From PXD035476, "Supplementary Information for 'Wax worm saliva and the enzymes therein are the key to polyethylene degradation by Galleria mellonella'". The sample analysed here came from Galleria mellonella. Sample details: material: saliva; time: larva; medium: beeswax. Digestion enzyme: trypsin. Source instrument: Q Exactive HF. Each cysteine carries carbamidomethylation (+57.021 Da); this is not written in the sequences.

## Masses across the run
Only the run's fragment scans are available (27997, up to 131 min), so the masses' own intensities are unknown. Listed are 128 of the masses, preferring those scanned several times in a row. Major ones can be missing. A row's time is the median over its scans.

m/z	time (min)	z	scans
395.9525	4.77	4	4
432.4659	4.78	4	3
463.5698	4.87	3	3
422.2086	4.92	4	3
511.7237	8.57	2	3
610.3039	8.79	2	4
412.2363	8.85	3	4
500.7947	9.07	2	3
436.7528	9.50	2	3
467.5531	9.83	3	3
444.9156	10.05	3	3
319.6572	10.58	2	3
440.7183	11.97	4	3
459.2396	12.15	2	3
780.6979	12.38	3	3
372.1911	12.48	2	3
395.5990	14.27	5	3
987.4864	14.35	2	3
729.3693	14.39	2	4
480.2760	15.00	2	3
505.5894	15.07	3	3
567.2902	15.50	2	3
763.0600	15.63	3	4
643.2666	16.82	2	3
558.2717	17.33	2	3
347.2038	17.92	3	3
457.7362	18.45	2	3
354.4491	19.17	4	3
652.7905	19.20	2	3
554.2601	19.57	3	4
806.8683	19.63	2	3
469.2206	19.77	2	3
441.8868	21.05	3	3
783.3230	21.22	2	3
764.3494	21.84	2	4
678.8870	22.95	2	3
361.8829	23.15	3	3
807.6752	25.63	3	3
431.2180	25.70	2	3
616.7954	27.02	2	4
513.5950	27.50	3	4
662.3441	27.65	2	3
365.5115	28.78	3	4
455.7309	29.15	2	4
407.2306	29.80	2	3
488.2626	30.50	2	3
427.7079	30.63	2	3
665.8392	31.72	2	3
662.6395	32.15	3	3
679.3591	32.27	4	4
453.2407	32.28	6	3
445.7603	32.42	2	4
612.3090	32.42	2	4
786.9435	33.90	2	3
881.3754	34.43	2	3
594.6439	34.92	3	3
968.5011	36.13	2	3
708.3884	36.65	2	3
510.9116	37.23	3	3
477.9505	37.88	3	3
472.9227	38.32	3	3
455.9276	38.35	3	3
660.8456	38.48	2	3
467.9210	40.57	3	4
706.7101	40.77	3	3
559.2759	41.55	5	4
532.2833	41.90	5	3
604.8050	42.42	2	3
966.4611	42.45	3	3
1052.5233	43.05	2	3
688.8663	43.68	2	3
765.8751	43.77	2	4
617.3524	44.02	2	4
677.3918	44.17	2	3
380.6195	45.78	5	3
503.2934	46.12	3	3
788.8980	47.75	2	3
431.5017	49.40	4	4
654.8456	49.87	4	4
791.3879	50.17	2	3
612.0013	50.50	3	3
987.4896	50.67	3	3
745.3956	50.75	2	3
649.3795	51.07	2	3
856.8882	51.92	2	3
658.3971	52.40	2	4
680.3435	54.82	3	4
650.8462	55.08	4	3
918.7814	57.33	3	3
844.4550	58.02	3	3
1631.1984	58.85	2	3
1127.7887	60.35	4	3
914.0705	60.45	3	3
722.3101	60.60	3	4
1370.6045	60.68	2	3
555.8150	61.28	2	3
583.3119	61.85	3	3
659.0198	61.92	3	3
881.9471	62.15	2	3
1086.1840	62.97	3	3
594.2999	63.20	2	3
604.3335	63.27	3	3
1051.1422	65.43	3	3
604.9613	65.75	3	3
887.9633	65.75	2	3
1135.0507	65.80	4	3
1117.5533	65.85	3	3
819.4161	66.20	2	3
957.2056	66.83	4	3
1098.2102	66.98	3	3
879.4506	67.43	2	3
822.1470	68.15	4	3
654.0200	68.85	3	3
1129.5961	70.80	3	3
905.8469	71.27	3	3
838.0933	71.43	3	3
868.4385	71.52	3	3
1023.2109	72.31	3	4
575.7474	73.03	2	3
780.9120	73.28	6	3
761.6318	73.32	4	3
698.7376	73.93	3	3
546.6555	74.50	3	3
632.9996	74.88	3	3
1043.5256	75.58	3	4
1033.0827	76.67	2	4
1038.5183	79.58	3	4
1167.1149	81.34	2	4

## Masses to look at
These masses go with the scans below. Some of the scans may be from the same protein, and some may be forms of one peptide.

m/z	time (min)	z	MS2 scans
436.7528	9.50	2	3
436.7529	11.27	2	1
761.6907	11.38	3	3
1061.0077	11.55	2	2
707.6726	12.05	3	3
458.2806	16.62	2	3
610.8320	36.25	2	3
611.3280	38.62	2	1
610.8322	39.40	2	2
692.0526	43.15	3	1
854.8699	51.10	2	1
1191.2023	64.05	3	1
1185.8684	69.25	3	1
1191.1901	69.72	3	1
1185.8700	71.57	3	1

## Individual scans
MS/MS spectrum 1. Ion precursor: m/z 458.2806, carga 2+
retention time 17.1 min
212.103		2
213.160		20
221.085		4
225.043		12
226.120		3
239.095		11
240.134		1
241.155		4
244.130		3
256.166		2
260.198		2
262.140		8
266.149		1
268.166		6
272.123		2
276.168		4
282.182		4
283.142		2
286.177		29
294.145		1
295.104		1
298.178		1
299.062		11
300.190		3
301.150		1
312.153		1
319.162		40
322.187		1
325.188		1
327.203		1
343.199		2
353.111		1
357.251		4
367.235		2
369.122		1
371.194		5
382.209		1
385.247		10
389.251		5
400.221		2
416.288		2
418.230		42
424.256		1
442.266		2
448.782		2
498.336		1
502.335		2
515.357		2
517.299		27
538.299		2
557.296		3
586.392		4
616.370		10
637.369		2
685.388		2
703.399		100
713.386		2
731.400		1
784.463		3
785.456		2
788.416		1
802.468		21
Interpretation: IVSVVVGDK, probability 99%
Protein: apyrase (Apl, A0A3G1T1Q5)
Peak labels:
ion	m/z
b2	213.160
y2-H2O	244.130
int VVG	256.166
y2	262.140
int VSV-H2O	268.166
int VGD	272.123
b3-H2O	282.182
int VSV	286.177
b3	300.190
y3-H2O	301.150
y3	319.162
y7-H2O(2+)	343.199
int VVGD	371.194
int VSVV	385.247
y4-H2O	400.221
y4	418.230
y5	517.299
y6	616.370
y7-H2O	685.388
y7	703.399
y8-H2O	784.463
y8	802.468

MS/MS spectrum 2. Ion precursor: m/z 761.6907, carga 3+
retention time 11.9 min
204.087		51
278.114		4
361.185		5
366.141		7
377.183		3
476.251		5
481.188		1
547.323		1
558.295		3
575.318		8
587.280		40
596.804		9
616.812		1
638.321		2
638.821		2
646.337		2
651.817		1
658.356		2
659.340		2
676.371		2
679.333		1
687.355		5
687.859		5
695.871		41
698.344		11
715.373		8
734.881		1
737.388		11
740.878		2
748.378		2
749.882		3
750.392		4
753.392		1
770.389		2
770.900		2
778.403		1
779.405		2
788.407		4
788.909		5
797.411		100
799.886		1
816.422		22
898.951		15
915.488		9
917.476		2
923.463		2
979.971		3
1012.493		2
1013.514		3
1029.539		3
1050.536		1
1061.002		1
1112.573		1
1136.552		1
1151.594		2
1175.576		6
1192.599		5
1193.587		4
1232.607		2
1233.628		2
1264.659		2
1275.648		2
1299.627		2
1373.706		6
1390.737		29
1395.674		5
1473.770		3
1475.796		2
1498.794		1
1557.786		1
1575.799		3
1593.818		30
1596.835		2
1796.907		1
Interpretation: VVYN(+892.32)VTKPEGER, probability 90%
Protein: apyrase (Apl, A0A3G1T1Q5)
Peak labels:
ion	m/z
oxonium HexNAc	204.087
int YN	278.114
y3	361.185
oxonium HexHexNAc	366.141
int VYN	377.183
b4	476.251
a5	547.323
b5-NH3	558.295
b5	575.318
y5	587.280
y10(2+)	596.804
y11(2+)	646.337
b6-H2O	658.356
b6-NH3	659.340
b6	676.371
Y0(2+)	695.871
y6-NH3	698.344
y6	715.373
Y1(2+)	797.411
y7	816.422
Y2(2+)	898.951
y8	915.488
Y3(2+)	979.971
y9	1029.539
Y4(2+)	1061.002
y10-NH3	1175.576
y10	1192.599
Y0	1390.737
Y1	1593.818
Y2	1796.907

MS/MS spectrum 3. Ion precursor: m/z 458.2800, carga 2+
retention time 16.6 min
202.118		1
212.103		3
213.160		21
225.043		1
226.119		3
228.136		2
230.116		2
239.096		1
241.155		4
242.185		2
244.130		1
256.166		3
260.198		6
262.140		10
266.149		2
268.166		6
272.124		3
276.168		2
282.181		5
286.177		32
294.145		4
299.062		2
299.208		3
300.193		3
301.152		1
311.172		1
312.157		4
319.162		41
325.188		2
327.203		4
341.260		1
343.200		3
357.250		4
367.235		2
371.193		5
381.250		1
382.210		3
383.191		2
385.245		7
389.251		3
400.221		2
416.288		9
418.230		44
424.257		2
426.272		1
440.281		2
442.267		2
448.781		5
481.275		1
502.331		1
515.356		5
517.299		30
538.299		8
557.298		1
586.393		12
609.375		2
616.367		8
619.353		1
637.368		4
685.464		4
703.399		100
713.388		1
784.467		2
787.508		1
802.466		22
The same precursor as scan 1. The peaks in common include scan 1's b3, y2, y3, y4, y5, y6, y7 and y8.
Interpretation: IVSVVVGDK, probability 99%
Protein: apyrase (Apl, A0A3G1T1Q5)
Peak labels:
ion	m/z
b2	213.160
y2-H2O	244.130
int VVG	256.166
y2	262.140
int VSV-H2O	268.166
int VGD	272.124
b3-H2O	282.181
int VSV	286.177
b3	300.193
y3-H2O	301.152
y3	319.162
y7-H2O(2+)	343.200
int VVGD	371.193
b4-H2O	381.250
int VSVV	385.245
y4-H2O	400.221
y4	418.230
y5	517.299
y6	616.367
y7	703.399
y8	802.466

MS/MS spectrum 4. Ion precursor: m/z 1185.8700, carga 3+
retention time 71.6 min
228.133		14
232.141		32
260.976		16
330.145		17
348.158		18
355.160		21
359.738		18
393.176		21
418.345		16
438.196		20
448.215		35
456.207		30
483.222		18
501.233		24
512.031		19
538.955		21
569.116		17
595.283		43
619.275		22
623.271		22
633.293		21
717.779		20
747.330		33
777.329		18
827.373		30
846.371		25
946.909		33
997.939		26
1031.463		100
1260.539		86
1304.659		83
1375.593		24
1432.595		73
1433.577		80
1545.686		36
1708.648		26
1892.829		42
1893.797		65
Interpretation: N(+0.98)GTNLDPEQTYQVVTPSYLGDGGDGFTMFSEGR as its M+2 isotope, probability 55%; else NGTN(+0.98)LDPEQTYQVVTPSYLGDGGDGFTMFSEGR as its M+2 isotope, probability 25%
Protein: apyrase (Apl, A0A3G1T1Q5)
Peak labels (top candidate):
ion	m/z
int NL	228.133
y2	232.141
int PSY-H2O	330.145
int PSY	348.158
int PEQ	355.160
int QTY	393.176
y4	448.215
int PEQT	456.207
b5-H2O	483.222
b5	501.233
y5	595.283
int PEQTY	619.275
int PSYLGD	633.293
int PEQTYQ	747.330
y7	827.373
y18(2+)	946.909
y9	1031.463
y12	1260.539
y14	1432.595
y15	1545.686
y18	1892.829

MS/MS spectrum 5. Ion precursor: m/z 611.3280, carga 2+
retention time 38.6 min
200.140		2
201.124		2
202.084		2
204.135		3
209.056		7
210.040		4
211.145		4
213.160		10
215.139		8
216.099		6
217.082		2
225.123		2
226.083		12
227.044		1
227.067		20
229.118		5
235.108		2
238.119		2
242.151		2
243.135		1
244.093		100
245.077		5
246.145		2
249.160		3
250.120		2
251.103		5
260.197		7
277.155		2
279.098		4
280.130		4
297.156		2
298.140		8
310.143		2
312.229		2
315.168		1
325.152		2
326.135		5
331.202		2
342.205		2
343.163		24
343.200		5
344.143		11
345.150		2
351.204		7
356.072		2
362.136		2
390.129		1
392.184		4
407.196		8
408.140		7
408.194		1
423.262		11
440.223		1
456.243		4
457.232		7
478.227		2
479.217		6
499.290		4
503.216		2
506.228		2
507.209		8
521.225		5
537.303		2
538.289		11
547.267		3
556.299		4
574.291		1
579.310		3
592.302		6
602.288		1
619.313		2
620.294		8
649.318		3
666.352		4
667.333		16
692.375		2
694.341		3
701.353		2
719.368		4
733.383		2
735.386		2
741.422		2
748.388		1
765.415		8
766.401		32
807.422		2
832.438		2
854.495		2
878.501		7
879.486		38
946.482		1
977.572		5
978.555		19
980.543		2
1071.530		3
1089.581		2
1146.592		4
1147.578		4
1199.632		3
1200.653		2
Interpretation: DQVIVEN(+0.98)YIK, probability 90%
Protein: apyrase (Apl, A0A3G1T1Q5)
Peak labels:
ion	m/z
int VE-CO	201.124
int VI	213.160
a2	216.099
int EN(+0.98)-CO	217.082
b2-H2O	226.083
b2-NH3	227.067
int VE	229.118
b2	244.093
int EN(+0.98)	245.077
int YI-CO	249.160
int N(+0.98)Y-CO	251.103
y2	260.197
int YI	277.155
int N(+0.98)Y	279.098
int VIV	312.229
a3	315.168
b3-H2O	325.152
b3-NH3	326.135
int IVE	342.205
b3	343.163
int EN(+0.98)Y-H2O	390.129
int N(+0.98)YI	392.184
int EN(+0.98)Y	408.140
y3	423.262
b4	456.243
int IVEN(+0.98)	457.232
int VEN(+0.98)Y	507.209
int EN(+0.98)YI	521.225
b5-H2O	537.303
y4	538.289
y5-H2O	649.318
b6-H2O	666.352
y5	667.333
y6-H2O	748.388
y6	766.401
y7	879.486
y8	978.555
y9-NH3	1089.581

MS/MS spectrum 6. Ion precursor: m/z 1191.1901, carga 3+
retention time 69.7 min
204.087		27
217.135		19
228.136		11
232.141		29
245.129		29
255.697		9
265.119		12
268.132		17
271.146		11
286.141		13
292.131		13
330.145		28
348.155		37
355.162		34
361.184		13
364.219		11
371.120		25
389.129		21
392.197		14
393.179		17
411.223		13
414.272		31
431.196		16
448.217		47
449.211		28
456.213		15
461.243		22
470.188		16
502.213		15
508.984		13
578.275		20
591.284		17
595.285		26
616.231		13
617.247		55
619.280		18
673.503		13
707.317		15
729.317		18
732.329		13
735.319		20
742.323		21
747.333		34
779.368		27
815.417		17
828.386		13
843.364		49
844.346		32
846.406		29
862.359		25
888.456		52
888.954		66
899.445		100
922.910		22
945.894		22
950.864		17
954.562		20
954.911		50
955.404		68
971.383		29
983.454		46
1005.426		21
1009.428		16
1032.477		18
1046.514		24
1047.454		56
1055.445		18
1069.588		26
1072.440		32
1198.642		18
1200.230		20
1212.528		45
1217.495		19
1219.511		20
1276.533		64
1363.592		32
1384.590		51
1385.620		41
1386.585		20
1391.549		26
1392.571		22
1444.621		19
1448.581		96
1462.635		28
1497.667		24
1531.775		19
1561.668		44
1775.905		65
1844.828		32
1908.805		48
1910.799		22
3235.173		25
Interpretation: N(+0.98)GTDLDPEQTYQVVTPSYLGDGGDGFTM(+15.99)FSEGR as its M+1 isotope, probability 90%
Protein: apyrase (Apl, A0A3G1T1Q5) (or a close relative)
Peak labels:
ion	m/z
y2	232.141
int TPS-H2O	268.132
int TPS	286.141
int PSY-H2O	330.145
int PSY	348.155
int PEQ	355.162
y3	361.184
b4-H2O	371.120
b4	389.129
int QTY	393.179
y4-NH3	431.196
y4	448.217
int PEQT	456.213
int PSYL	461.243
int DPEQ	470.188
b5	502.213
y5	595.285
b6	617.247
y6	742.323
int PEQTYQ	747.333
y7-CH4SO	779.368
y7	843.364
y18-CH4SO(2+)	922.910
y18-H2O(2+)	945.894
y18(2+)	954.911
y18(2+) 13C	955.404
b9	971.383
y9-CH4SO	983.454
y19(2+)	1005.426
y9	1047.454
b10	1072.440
y12-CH4SO	1212.528
b11-H2O	1217.495
y11	1219.511
y12	1276.533
b12	1363.592
y13	1391.549
b13-H2O	1444.621
y14	1448.581
b13	1462.635
y15-CH4SO	1497.667
y15	1561.668
y18	1908.805

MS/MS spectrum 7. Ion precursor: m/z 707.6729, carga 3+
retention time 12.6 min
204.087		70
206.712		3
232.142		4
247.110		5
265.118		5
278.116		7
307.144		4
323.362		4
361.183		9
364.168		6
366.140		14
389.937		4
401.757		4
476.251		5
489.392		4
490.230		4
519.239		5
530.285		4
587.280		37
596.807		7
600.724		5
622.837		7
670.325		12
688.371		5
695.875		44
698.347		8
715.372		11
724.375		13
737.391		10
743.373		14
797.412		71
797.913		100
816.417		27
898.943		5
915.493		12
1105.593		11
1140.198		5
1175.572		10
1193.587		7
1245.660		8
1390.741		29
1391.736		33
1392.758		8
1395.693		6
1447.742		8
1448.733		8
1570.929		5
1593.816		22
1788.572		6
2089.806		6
Interpretation: VVYN(+730.26)VTKPEGER, probability 90%
Protein: apyrase (Apl, A0A3G1T1Q5)
Peak labels:
ion	m/z
oxonium HexNAc	204.087
int YN	278.116
y3	361.183
oxonium HexHexNAc	366.140
b4	476.251
y4	490.230
y5	587.280
y10(2+)	596.807
Y0(2+)	695.875
y6-NH3	698.347
y6	715.372
Y1(2+)	797.412
Y1(2+) 13C	797.913
y7	816.417
Y2(2+)	898.943
y8	915.493
y10-NH3	1175.572
Y0	1390.741
Y0 13C	1391.736
Y1	1593.816

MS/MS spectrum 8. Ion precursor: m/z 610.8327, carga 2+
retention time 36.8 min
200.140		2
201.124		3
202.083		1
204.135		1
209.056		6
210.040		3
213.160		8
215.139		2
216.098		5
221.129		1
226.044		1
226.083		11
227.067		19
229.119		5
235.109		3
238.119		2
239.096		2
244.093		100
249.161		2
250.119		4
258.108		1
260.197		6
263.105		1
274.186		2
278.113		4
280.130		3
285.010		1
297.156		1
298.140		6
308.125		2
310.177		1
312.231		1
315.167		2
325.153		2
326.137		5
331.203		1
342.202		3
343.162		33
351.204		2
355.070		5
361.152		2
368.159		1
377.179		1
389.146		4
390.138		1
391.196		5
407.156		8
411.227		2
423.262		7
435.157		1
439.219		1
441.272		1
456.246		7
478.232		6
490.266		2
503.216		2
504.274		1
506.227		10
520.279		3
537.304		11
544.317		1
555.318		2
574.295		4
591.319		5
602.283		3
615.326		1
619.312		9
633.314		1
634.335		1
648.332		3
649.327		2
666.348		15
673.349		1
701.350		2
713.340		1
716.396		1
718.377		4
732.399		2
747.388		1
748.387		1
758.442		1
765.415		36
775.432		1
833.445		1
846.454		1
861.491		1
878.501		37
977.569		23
Against scan 5, the neutral mass is about 0.99 Da lighter. Recurring here: scan 5's b2, b3, b4, y2 and y3. Shifted by that mass: scan 5's y4 to 537.304, y5 to 666.348, y6 to 765.415, y7 to 878.501, y8 to 977.569.
Interpretation: DQVIVENYIK, probability 99%
Protein: apyrase (Apl, A0A3G1T1Q5)
Peak labels:
ion	m/z
int VE-CO	201.124
int VI	213.160
a2	216.098
b2-H2O	226.083
b2-NH3	227.067
int VE	229.119
b2	244.093
int NY-CO	250.119
y2	260.197
int NY	278.113
int VIV	312.231
a3	315.167
b3-H2O	325.153
b3-NH3	326.137
int IVE	342.202
b3	343.162
int ENY-H2O	389.146
int NYI	391.196
int ENY	407.156
y3	423.262
b4-NH3	439.219
int VIVE	441.272
b4	456.246
int VENY	506.227
y4-NH3	520.279
y4	537.304
y9-H2O(2+)	544.317
b5	555.318
y5-H2O	648.332
y5-NH3	649.327
y5	666.348
y6-NH3	748.387
y6	765.415
y7	878.501
y8	977.569

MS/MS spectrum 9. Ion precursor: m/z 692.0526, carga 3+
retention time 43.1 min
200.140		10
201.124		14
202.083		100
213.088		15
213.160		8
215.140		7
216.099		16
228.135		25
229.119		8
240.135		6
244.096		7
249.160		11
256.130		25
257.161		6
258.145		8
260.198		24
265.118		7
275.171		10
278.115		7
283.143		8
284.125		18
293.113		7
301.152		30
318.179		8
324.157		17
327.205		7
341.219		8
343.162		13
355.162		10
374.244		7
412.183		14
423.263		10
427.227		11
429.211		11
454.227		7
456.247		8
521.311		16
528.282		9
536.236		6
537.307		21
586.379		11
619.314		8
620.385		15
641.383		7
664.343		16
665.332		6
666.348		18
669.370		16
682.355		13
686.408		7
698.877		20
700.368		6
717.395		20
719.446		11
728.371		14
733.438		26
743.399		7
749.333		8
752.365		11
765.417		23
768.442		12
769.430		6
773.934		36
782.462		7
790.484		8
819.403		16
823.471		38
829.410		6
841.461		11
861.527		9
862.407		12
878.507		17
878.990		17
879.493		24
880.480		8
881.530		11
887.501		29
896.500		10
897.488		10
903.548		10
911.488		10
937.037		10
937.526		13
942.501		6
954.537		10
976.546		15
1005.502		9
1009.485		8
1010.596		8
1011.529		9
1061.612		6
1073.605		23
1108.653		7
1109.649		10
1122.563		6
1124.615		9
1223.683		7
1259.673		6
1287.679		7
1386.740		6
Against scan 8, this peptide measures about 853.49 Da heavier. Recurring here: that scan's y2, y3, y4, y5, y6 and y7.
Interpretation: SNVQVIGRDQVIVENYIK, probability 99%
Protein: apyrase (Apl, A0A3G1T1Q5)
Peak labels:
ion	m/z
b2	202.083
y2	260.198
b3-H2O	283.143
b3-NH3	284.125
b3	301.152
int VQV	327.205
int QVI	341.219
int DQV	343.162
b4-NH3	412.183
y3	423.263
b4	429.211
int DQVI	456.247
b5	528.282
y4	537.307
y5	666.348
y12(2+)	717.395
y6	765.417
b14(2+)	769.430
y13(2+)	773.934
y14(2+)	823.471
y7	878.507
y15-NH3(2+)	878.990
y15-NH3(2+) 13C	879.493
y15(2+)	887.501
y16(2+)	937.037

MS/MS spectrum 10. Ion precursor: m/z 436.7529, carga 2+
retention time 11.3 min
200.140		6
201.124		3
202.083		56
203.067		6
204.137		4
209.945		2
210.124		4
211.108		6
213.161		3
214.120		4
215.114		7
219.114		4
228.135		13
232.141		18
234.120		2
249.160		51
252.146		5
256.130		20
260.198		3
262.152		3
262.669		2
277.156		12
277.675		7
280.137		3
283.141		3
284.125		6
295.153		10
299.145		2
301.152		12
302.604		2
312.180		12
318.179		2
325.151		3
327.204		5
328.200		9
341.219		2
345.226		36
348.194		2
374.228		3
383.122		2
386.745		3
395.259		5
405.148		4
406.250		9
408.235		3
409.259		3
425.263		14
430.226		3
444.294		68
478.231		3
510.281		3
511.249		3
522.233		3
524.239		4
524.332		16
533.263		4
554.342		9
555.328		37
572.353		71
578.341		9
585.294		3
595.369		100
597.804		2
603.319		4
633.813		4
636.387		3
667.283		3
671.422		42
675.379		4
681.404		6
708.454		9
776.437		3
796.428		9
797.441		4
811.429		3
Interpretation: SNVQVIGR, probability 99%
Protein: apyrase (Apl, A0A3G1T1Q5)
Peak labels:
ion	m/z
int VQ-CO	200.140
b2	202.083
int VI	213.161
int NV	214.120
y2-NH3	215.114
int VQ	228.135
y2	232.141
b3-H2O	283.141
b3-NH3	284.125
b3	301.152
int VQV	327.204
y3-NH3	328.200
int QVI	341.219
y3	345.226
y4	444.294
b5-NH3	511.249
y5-NH3	555.328
y5	572.353
y6	671.422

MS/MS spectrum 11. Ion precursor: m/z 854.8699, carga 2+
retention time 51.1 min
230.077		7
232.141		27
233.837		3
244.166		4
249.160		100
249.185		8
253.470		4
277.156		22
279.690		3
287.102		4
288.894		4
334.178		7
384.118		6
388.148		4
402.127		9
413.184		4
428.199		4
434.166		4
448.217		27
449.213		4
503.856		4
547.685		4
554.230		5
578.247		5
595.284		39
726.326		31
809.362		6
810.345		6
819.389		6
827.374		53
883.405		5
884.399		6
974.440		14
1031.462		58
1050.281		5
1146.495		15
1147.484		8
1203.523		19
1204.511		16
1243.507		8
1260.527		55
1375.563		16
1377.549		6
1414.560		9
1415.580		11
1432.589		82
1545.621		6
Interpretation: YLGDGGDGFTMFSEGR, probability 99%
Protein: apyrase (Apl, A0A3G1T1Q5)
Peak labels:
ion	m/z
int GDG	230.077
y2	232.141
a2	249.160
b2	277.156
int GDGG	287.102
b3	334.178
y4	448.217
y5	595.284
y6	726.326
y7-H2O	809.362
y7-NH3	810.345
y7	827.374
y8	974.440
y9	1031.462
y10	1146.495
y11	1203.523
b12-H2O	1243.507
y12	1260.527
y13	1375.563
y14-H2O	1414.560
y14	1432.589

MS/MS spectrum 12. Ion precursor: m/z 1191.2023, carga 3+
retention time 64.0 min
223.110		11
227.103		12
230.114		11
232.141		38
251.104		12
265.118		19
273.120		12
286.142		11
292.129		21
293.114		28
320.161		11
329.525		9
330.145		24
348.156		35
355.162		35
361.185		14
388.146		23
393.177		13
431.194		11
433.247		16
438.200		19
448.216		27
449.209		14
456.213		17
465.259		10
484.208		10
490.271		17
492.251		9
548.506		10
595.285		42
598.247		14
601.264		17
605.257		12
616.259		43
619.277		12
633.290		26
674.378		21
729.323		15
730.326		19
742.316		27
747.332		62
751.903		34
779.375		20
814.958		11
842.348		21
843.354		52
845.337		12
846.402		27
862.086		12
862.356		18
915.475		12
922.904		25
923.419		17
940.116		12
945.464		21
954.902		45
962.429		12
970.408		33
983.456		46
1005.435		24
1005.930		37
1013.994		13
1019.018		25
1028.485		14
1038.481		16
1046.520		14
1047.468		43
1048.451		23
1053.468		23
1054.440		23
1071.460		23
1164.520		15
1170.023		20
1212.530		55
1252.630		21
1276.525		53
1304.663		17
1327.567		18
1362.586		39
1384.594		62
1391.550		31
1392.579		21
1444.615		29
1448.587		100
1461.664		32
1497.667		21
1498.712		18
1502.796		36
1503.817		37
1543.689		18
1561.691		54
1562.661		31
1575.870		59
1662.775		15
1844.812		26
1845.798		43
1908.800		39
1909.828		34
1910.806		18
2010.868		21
Interpretation: NGTN(+0.98)LDPEQTYQVVTPSYLGDGGDGFTM(+15.99)FSEGR as its M+2 isotope, probability 55%; else N(+0.98)GTNLDPEQTYQVVTPSYLGDGGDGFTM(+15.99)FSEGR as its M+2 isotope, probability 30%
Protein: apyrase (Apl, A0A3G1T1Q5)
Peak labels (top candidate):
ion	m/z
y2	232.141
b3	273.120
int TPS	286.142
int PSY-H2O	330.145
int PSY	348.156
int PEQ	355.162
y3	361.185
b4	388.146
int QTY	393.177
y4-NH3	431.194
y4	448.216
int PEQT	456.213
b5-NH3	484.208
y5	595.285
b6-H2O	598.247
b6	616.259
int PEQTY	619.277
int PSYLGD	633.290
y6	742.316
int PEQTYQ	747.332
b8	842.348
y7	843.354
y18-CH4SO(2+)	922.904
y18(2+)	954.902
b9	970.408
y9-CH4SO	983.456
y19(2+)	1005.435
y19(2+) 13C	1005.930
y9	1047.468
b10-H2O	1053.468
b10-NH3	1054.440
b10	1071.460
y12-CH4SO	1212.530
y12	1276.525
b12	1362.586
y13	1391.550
b13-NH3	1444.615
y14	1448.587
b13	1461.664
y15-CH4SO	1497.667
b14-NH3	1543.689
y18-CH4SO	1844.812
y18	1908.800

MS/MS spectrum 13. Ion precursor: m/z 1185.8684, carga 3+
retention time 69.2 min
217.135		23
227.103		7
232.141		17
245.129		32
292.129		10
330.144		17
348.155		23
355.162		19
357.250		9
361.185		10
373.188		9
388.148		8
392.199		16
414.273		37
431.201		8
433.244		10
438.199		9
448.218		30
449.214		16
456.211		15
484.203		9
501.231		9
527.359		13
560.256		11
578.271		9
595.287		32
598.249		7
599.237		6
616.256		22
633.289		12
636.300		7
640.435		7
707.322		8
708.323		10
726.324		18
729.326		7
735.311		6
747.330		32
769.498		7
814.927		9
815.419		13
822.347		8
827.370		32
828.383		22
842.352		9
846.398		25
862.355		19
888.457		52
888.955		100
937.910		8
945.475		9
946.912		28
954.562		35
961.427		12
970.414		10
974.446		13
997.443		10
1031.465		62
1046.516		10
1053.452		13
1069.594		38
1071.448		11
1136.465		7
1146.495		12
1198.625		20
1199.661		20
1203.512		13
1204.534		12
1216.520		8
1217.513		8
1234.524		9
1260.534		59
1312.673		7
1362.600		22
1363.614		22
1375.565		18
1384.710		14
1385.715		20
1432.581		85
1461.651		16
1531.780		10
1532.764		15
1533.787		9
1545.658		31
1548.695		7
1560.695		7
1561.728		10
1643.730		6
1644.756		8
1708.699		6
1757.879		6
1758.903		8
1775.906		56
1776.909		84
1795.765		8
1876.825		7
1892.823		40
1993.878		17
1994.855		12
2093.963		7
Interpretation: N(+0.98)GTNLDPEQTYQVVTPSYLGDGGDGFTMFSEGR as its M+2 isotope, probability 55%; else NGTN(+0.98)LDPEQTYQVVTPSYLGDGGDGFTMFSEGR as its M+2 isotope, probability 30%
Protein: apyrase (Apl, A0A3G1T1Q5)
Peak labels (top candidate):
ion	m/z
int PE	227.103
y2	232.141
int YQ	292.129
int PSY-H2O	330.144
int PSY	348.155
int PEQ	355.162
y3	361.185
b4	388.148
y4	448.218
int PEQT	456.211
b5-NH3	484.203
b5	501.231
y5	595.287
b6-H2O	598.249
b6-NH3	599.237
b6	616.256
int PSYLGD	633.289
y6-H2O	708.323
y6	726.324
int PEQTYQ	747.330
y7	827.370
b8	842.352
y18-H2O(2+)	937.910
y18(2+)	946.912
b9	970.414
y8	974.446
y19(2+)	997.443
y9	1031.465
b10-H2O	1053.452
b10	1071.448
y10	1146.495
y11	1203.512
b11-H2O	1216.520
b11-NH3	1217.513
b11	1234.524
y12	1260.534
b12	1362.600
b12 13C	1363.614
y13	1375.565
y14	1432.581
b13	1461.651
y15	1545.658
b15-NH3	1644.756
y17	1795.765
y18	1892.823
y19	1993.878

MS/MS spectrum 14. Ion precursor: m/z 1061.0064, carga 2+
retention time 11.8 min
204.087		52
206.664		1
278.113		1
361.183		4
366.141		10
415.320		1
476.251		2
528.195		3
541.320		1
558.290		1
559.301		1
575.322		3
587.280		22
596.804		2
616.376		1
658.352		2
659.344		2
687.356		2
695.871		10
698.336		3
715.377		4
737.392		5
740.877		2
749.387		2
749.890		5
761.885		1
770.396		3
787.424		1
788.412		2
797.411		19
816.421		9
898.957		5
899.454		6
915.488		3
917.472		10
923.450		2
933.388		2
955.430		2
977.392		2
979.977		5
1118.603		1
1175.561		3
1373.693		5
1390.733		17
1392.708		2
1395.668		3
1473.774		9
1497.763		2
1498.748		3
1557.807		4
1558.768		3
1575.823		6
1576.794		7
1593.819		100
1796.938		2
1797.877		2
Interpretation: VVYN(+730.26)VTKPEGER, probability 90%
Protein: apyrase (Apl, A0A3G1T1Q5)
Peak labels:
ion	m/z
oxonium HexNAc	204.087
int YN	278.113
y3	361.183
oxonium HexHexNAc	366.141
b4	476.251
oxonium Hex2HexNAc	528.195
b5-NH3	558.290
b5	575.322
y5	587.280
y10(2+)	596.804
b6-H2O	658.352
b6-NH3	659.344
Y0(2+)	695.871
y6	715.377
Y1(2+)	797.411
y7	816.421
Y2(2+)	898.957
Y2(2+) 13C	899.454
y8	915.488
Y3(2+)	979.977
y10-NH3	1175.561
Y0	1390.733
Y1	1593.819

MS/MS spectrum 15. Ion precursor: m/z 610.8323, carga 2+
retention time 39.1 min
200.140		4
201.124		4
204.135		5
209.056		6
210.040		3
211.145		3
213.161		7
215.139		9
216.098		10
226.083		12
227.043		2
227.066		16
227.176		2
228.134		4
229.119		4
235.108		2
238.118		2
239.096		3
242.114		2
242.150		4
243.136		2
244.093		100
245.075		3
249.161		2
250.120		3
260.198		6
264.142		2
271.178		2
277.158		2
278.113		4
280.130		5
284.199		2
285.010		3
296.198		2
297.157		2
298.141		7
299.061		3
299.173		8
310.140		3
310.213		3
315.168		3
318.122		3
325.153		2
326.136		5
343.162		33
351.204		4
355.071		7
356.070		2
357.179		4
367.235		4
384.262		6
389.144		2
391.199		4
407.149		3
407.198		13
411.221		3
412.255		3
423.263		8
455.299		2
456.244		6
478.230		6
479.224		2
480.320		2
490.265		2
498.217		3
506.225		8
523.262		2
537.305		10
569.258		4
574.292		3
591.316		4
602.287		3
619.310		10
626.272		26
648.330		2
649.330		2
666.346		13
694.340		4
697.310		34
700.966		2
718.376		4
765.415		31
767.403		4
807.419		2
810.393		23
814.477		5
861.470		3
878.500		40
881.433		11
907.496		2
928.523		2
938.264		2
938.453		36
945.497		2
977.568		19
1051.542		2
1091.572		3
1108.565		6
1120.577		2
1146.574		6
Same precursor as scan 8, but 2 min later. Recurring here: that scan's b4, y2, y3, y4, y5, y6, y7 and y8.
Interpretation: DQVIVENYIK, probability 99%
Protein: apyrase (Apl, A0A3G1T1Q5)
Peak labels:
ion	m/z
int QV-CO	200.140
int VE-CO	201.124
int VI	213.161
a2	216.098
b2-H2O	226.083
b2-NH3	227.066
int QV	228.134
int VE	229.119
b2	244.093
int NY-CO	250.120
y2	260.198
int NY	278.113
a3	315.168
b3-H2O	325.153
b3-NH3	326.136
b3	343.162
int NYI	391.199
y3	423.263
b4	456.244
int VENY	506.225
y4	537.305
y5-H2O	648.330
y5	666.346
y6	765.415
y7-NH3	861.470
y7	878.500
y8	977.568

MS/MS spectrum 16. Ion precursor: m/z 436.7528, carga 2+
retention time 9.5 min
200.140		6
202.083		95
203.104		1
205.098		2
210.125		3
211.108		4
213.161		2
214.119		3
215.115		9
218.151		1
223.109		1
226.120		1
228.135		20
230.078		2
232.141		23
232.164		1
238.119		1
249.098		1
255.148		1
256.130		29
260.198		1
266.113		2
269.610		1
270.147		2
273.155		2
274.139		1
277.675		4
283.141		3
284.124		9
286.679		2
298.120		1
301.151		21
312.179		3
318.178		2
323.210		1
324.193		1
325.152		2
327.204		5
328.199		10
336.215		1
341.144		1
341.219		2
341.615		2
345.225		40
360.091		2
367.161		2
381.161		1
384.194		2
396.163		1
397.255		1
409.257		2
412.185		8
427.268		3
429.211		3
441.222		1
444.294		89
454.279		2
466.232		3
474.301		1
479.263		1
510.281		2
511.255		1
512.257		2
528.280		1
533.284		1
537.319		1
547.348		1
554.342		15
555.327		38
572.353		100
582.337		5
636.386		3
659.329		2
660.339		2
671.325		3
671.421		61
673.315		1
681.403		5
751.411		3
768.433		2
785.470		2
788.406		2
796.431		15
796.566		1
The same precursor as scan 10, but 2 min earlier. Recurring here: that scan's b2, b3, y2, y3, y4, y5 and y6.
Interpretation: SNVQVIGR, probability 99%
Protein: apyrase (Apl, A0A3G1T1Q5)
Peak labels:
ion	m/z
int VQ-CO	200.140
b2	202.083
int VI	213.161
int NV	214.119
y2-NH3	215.115
int VQ	228.135
y2	232.141
a3	273.155
b3-H2O	283.141
b3-NH3	284.124
y5(2+)	286.679
b3	301.151
int VQV	327.204
y3-NH3	328.199
y6(2+)	336.215
int QVI	341.219
y3	345.225
b4-NH3	412.185
y4-NH3	427.268
b4	429.211
y4	444.294
b5-NH3	511.255
b5	528.280
y5-NH3	555.327
y5	572.353
y6	671.421
y7-NH3	768.433
y7	785.470

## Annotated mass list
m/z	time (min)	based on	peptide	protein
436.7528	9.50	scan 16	SNVQVIGR	Apl
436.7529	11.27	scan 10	SNVQVIGR	Apl
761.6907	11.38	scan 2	VVYN(+892.32)VTKPEGER	Apl
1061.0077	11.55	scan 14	VVYN(+730.26)VTKPEGER	Apl
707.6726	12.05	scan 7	VVYN(+730.26)VTKPEGER	Apl
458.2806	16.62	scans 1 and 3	IVSVVVGDK	Apl
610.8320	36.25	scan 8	DQVIVENYIK	Apl
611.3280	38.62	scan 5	DQVIVEN(+0.98)YIK	Apl
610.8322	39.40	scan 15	DQVIVENYIK	Apl
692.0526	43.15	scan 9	SNVQVIGRDQVIVENYIK	Apl
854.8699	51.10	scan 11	YLGDGGDGFTMFSEGR	Apl
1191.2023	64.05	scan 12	NGTN(+0.98)LDPEQTYQVVTPSYLGDGGDGFTM(+15.99)FSEGR as its M+2 isotope (uncertain)	Apl
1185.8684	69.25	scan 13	N(+0.98)GTNLDPEQTYQVVTPSYLGDGGDGFTMFSEGR as its M+2 isotope (uncertain)	Apl
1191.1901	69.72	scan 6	N(+0.98)GTDLDPEQTYQVVTPSYLGDGGDGFTM(+15.99)FSEGR as its M+1 isotope	Apl (or a close relative)
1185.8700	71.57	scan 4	N(+0.98)GTNLDPEQTYQVVTPSYLGDGGDGFTMFSEGR as its M+2 isotope (uncertain)	Apl

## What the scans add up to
- Scans 1, 2, 3, 4, 5, 6, 7, 8, 9, 10, 11, 12, 13, 14, 15 and 16: 8 peptides of apyrase (Apl, A0A3G1T1Q5). These scans cover residues 457-528 of its 545 residues. 1 of the peptides could also come from a close relative.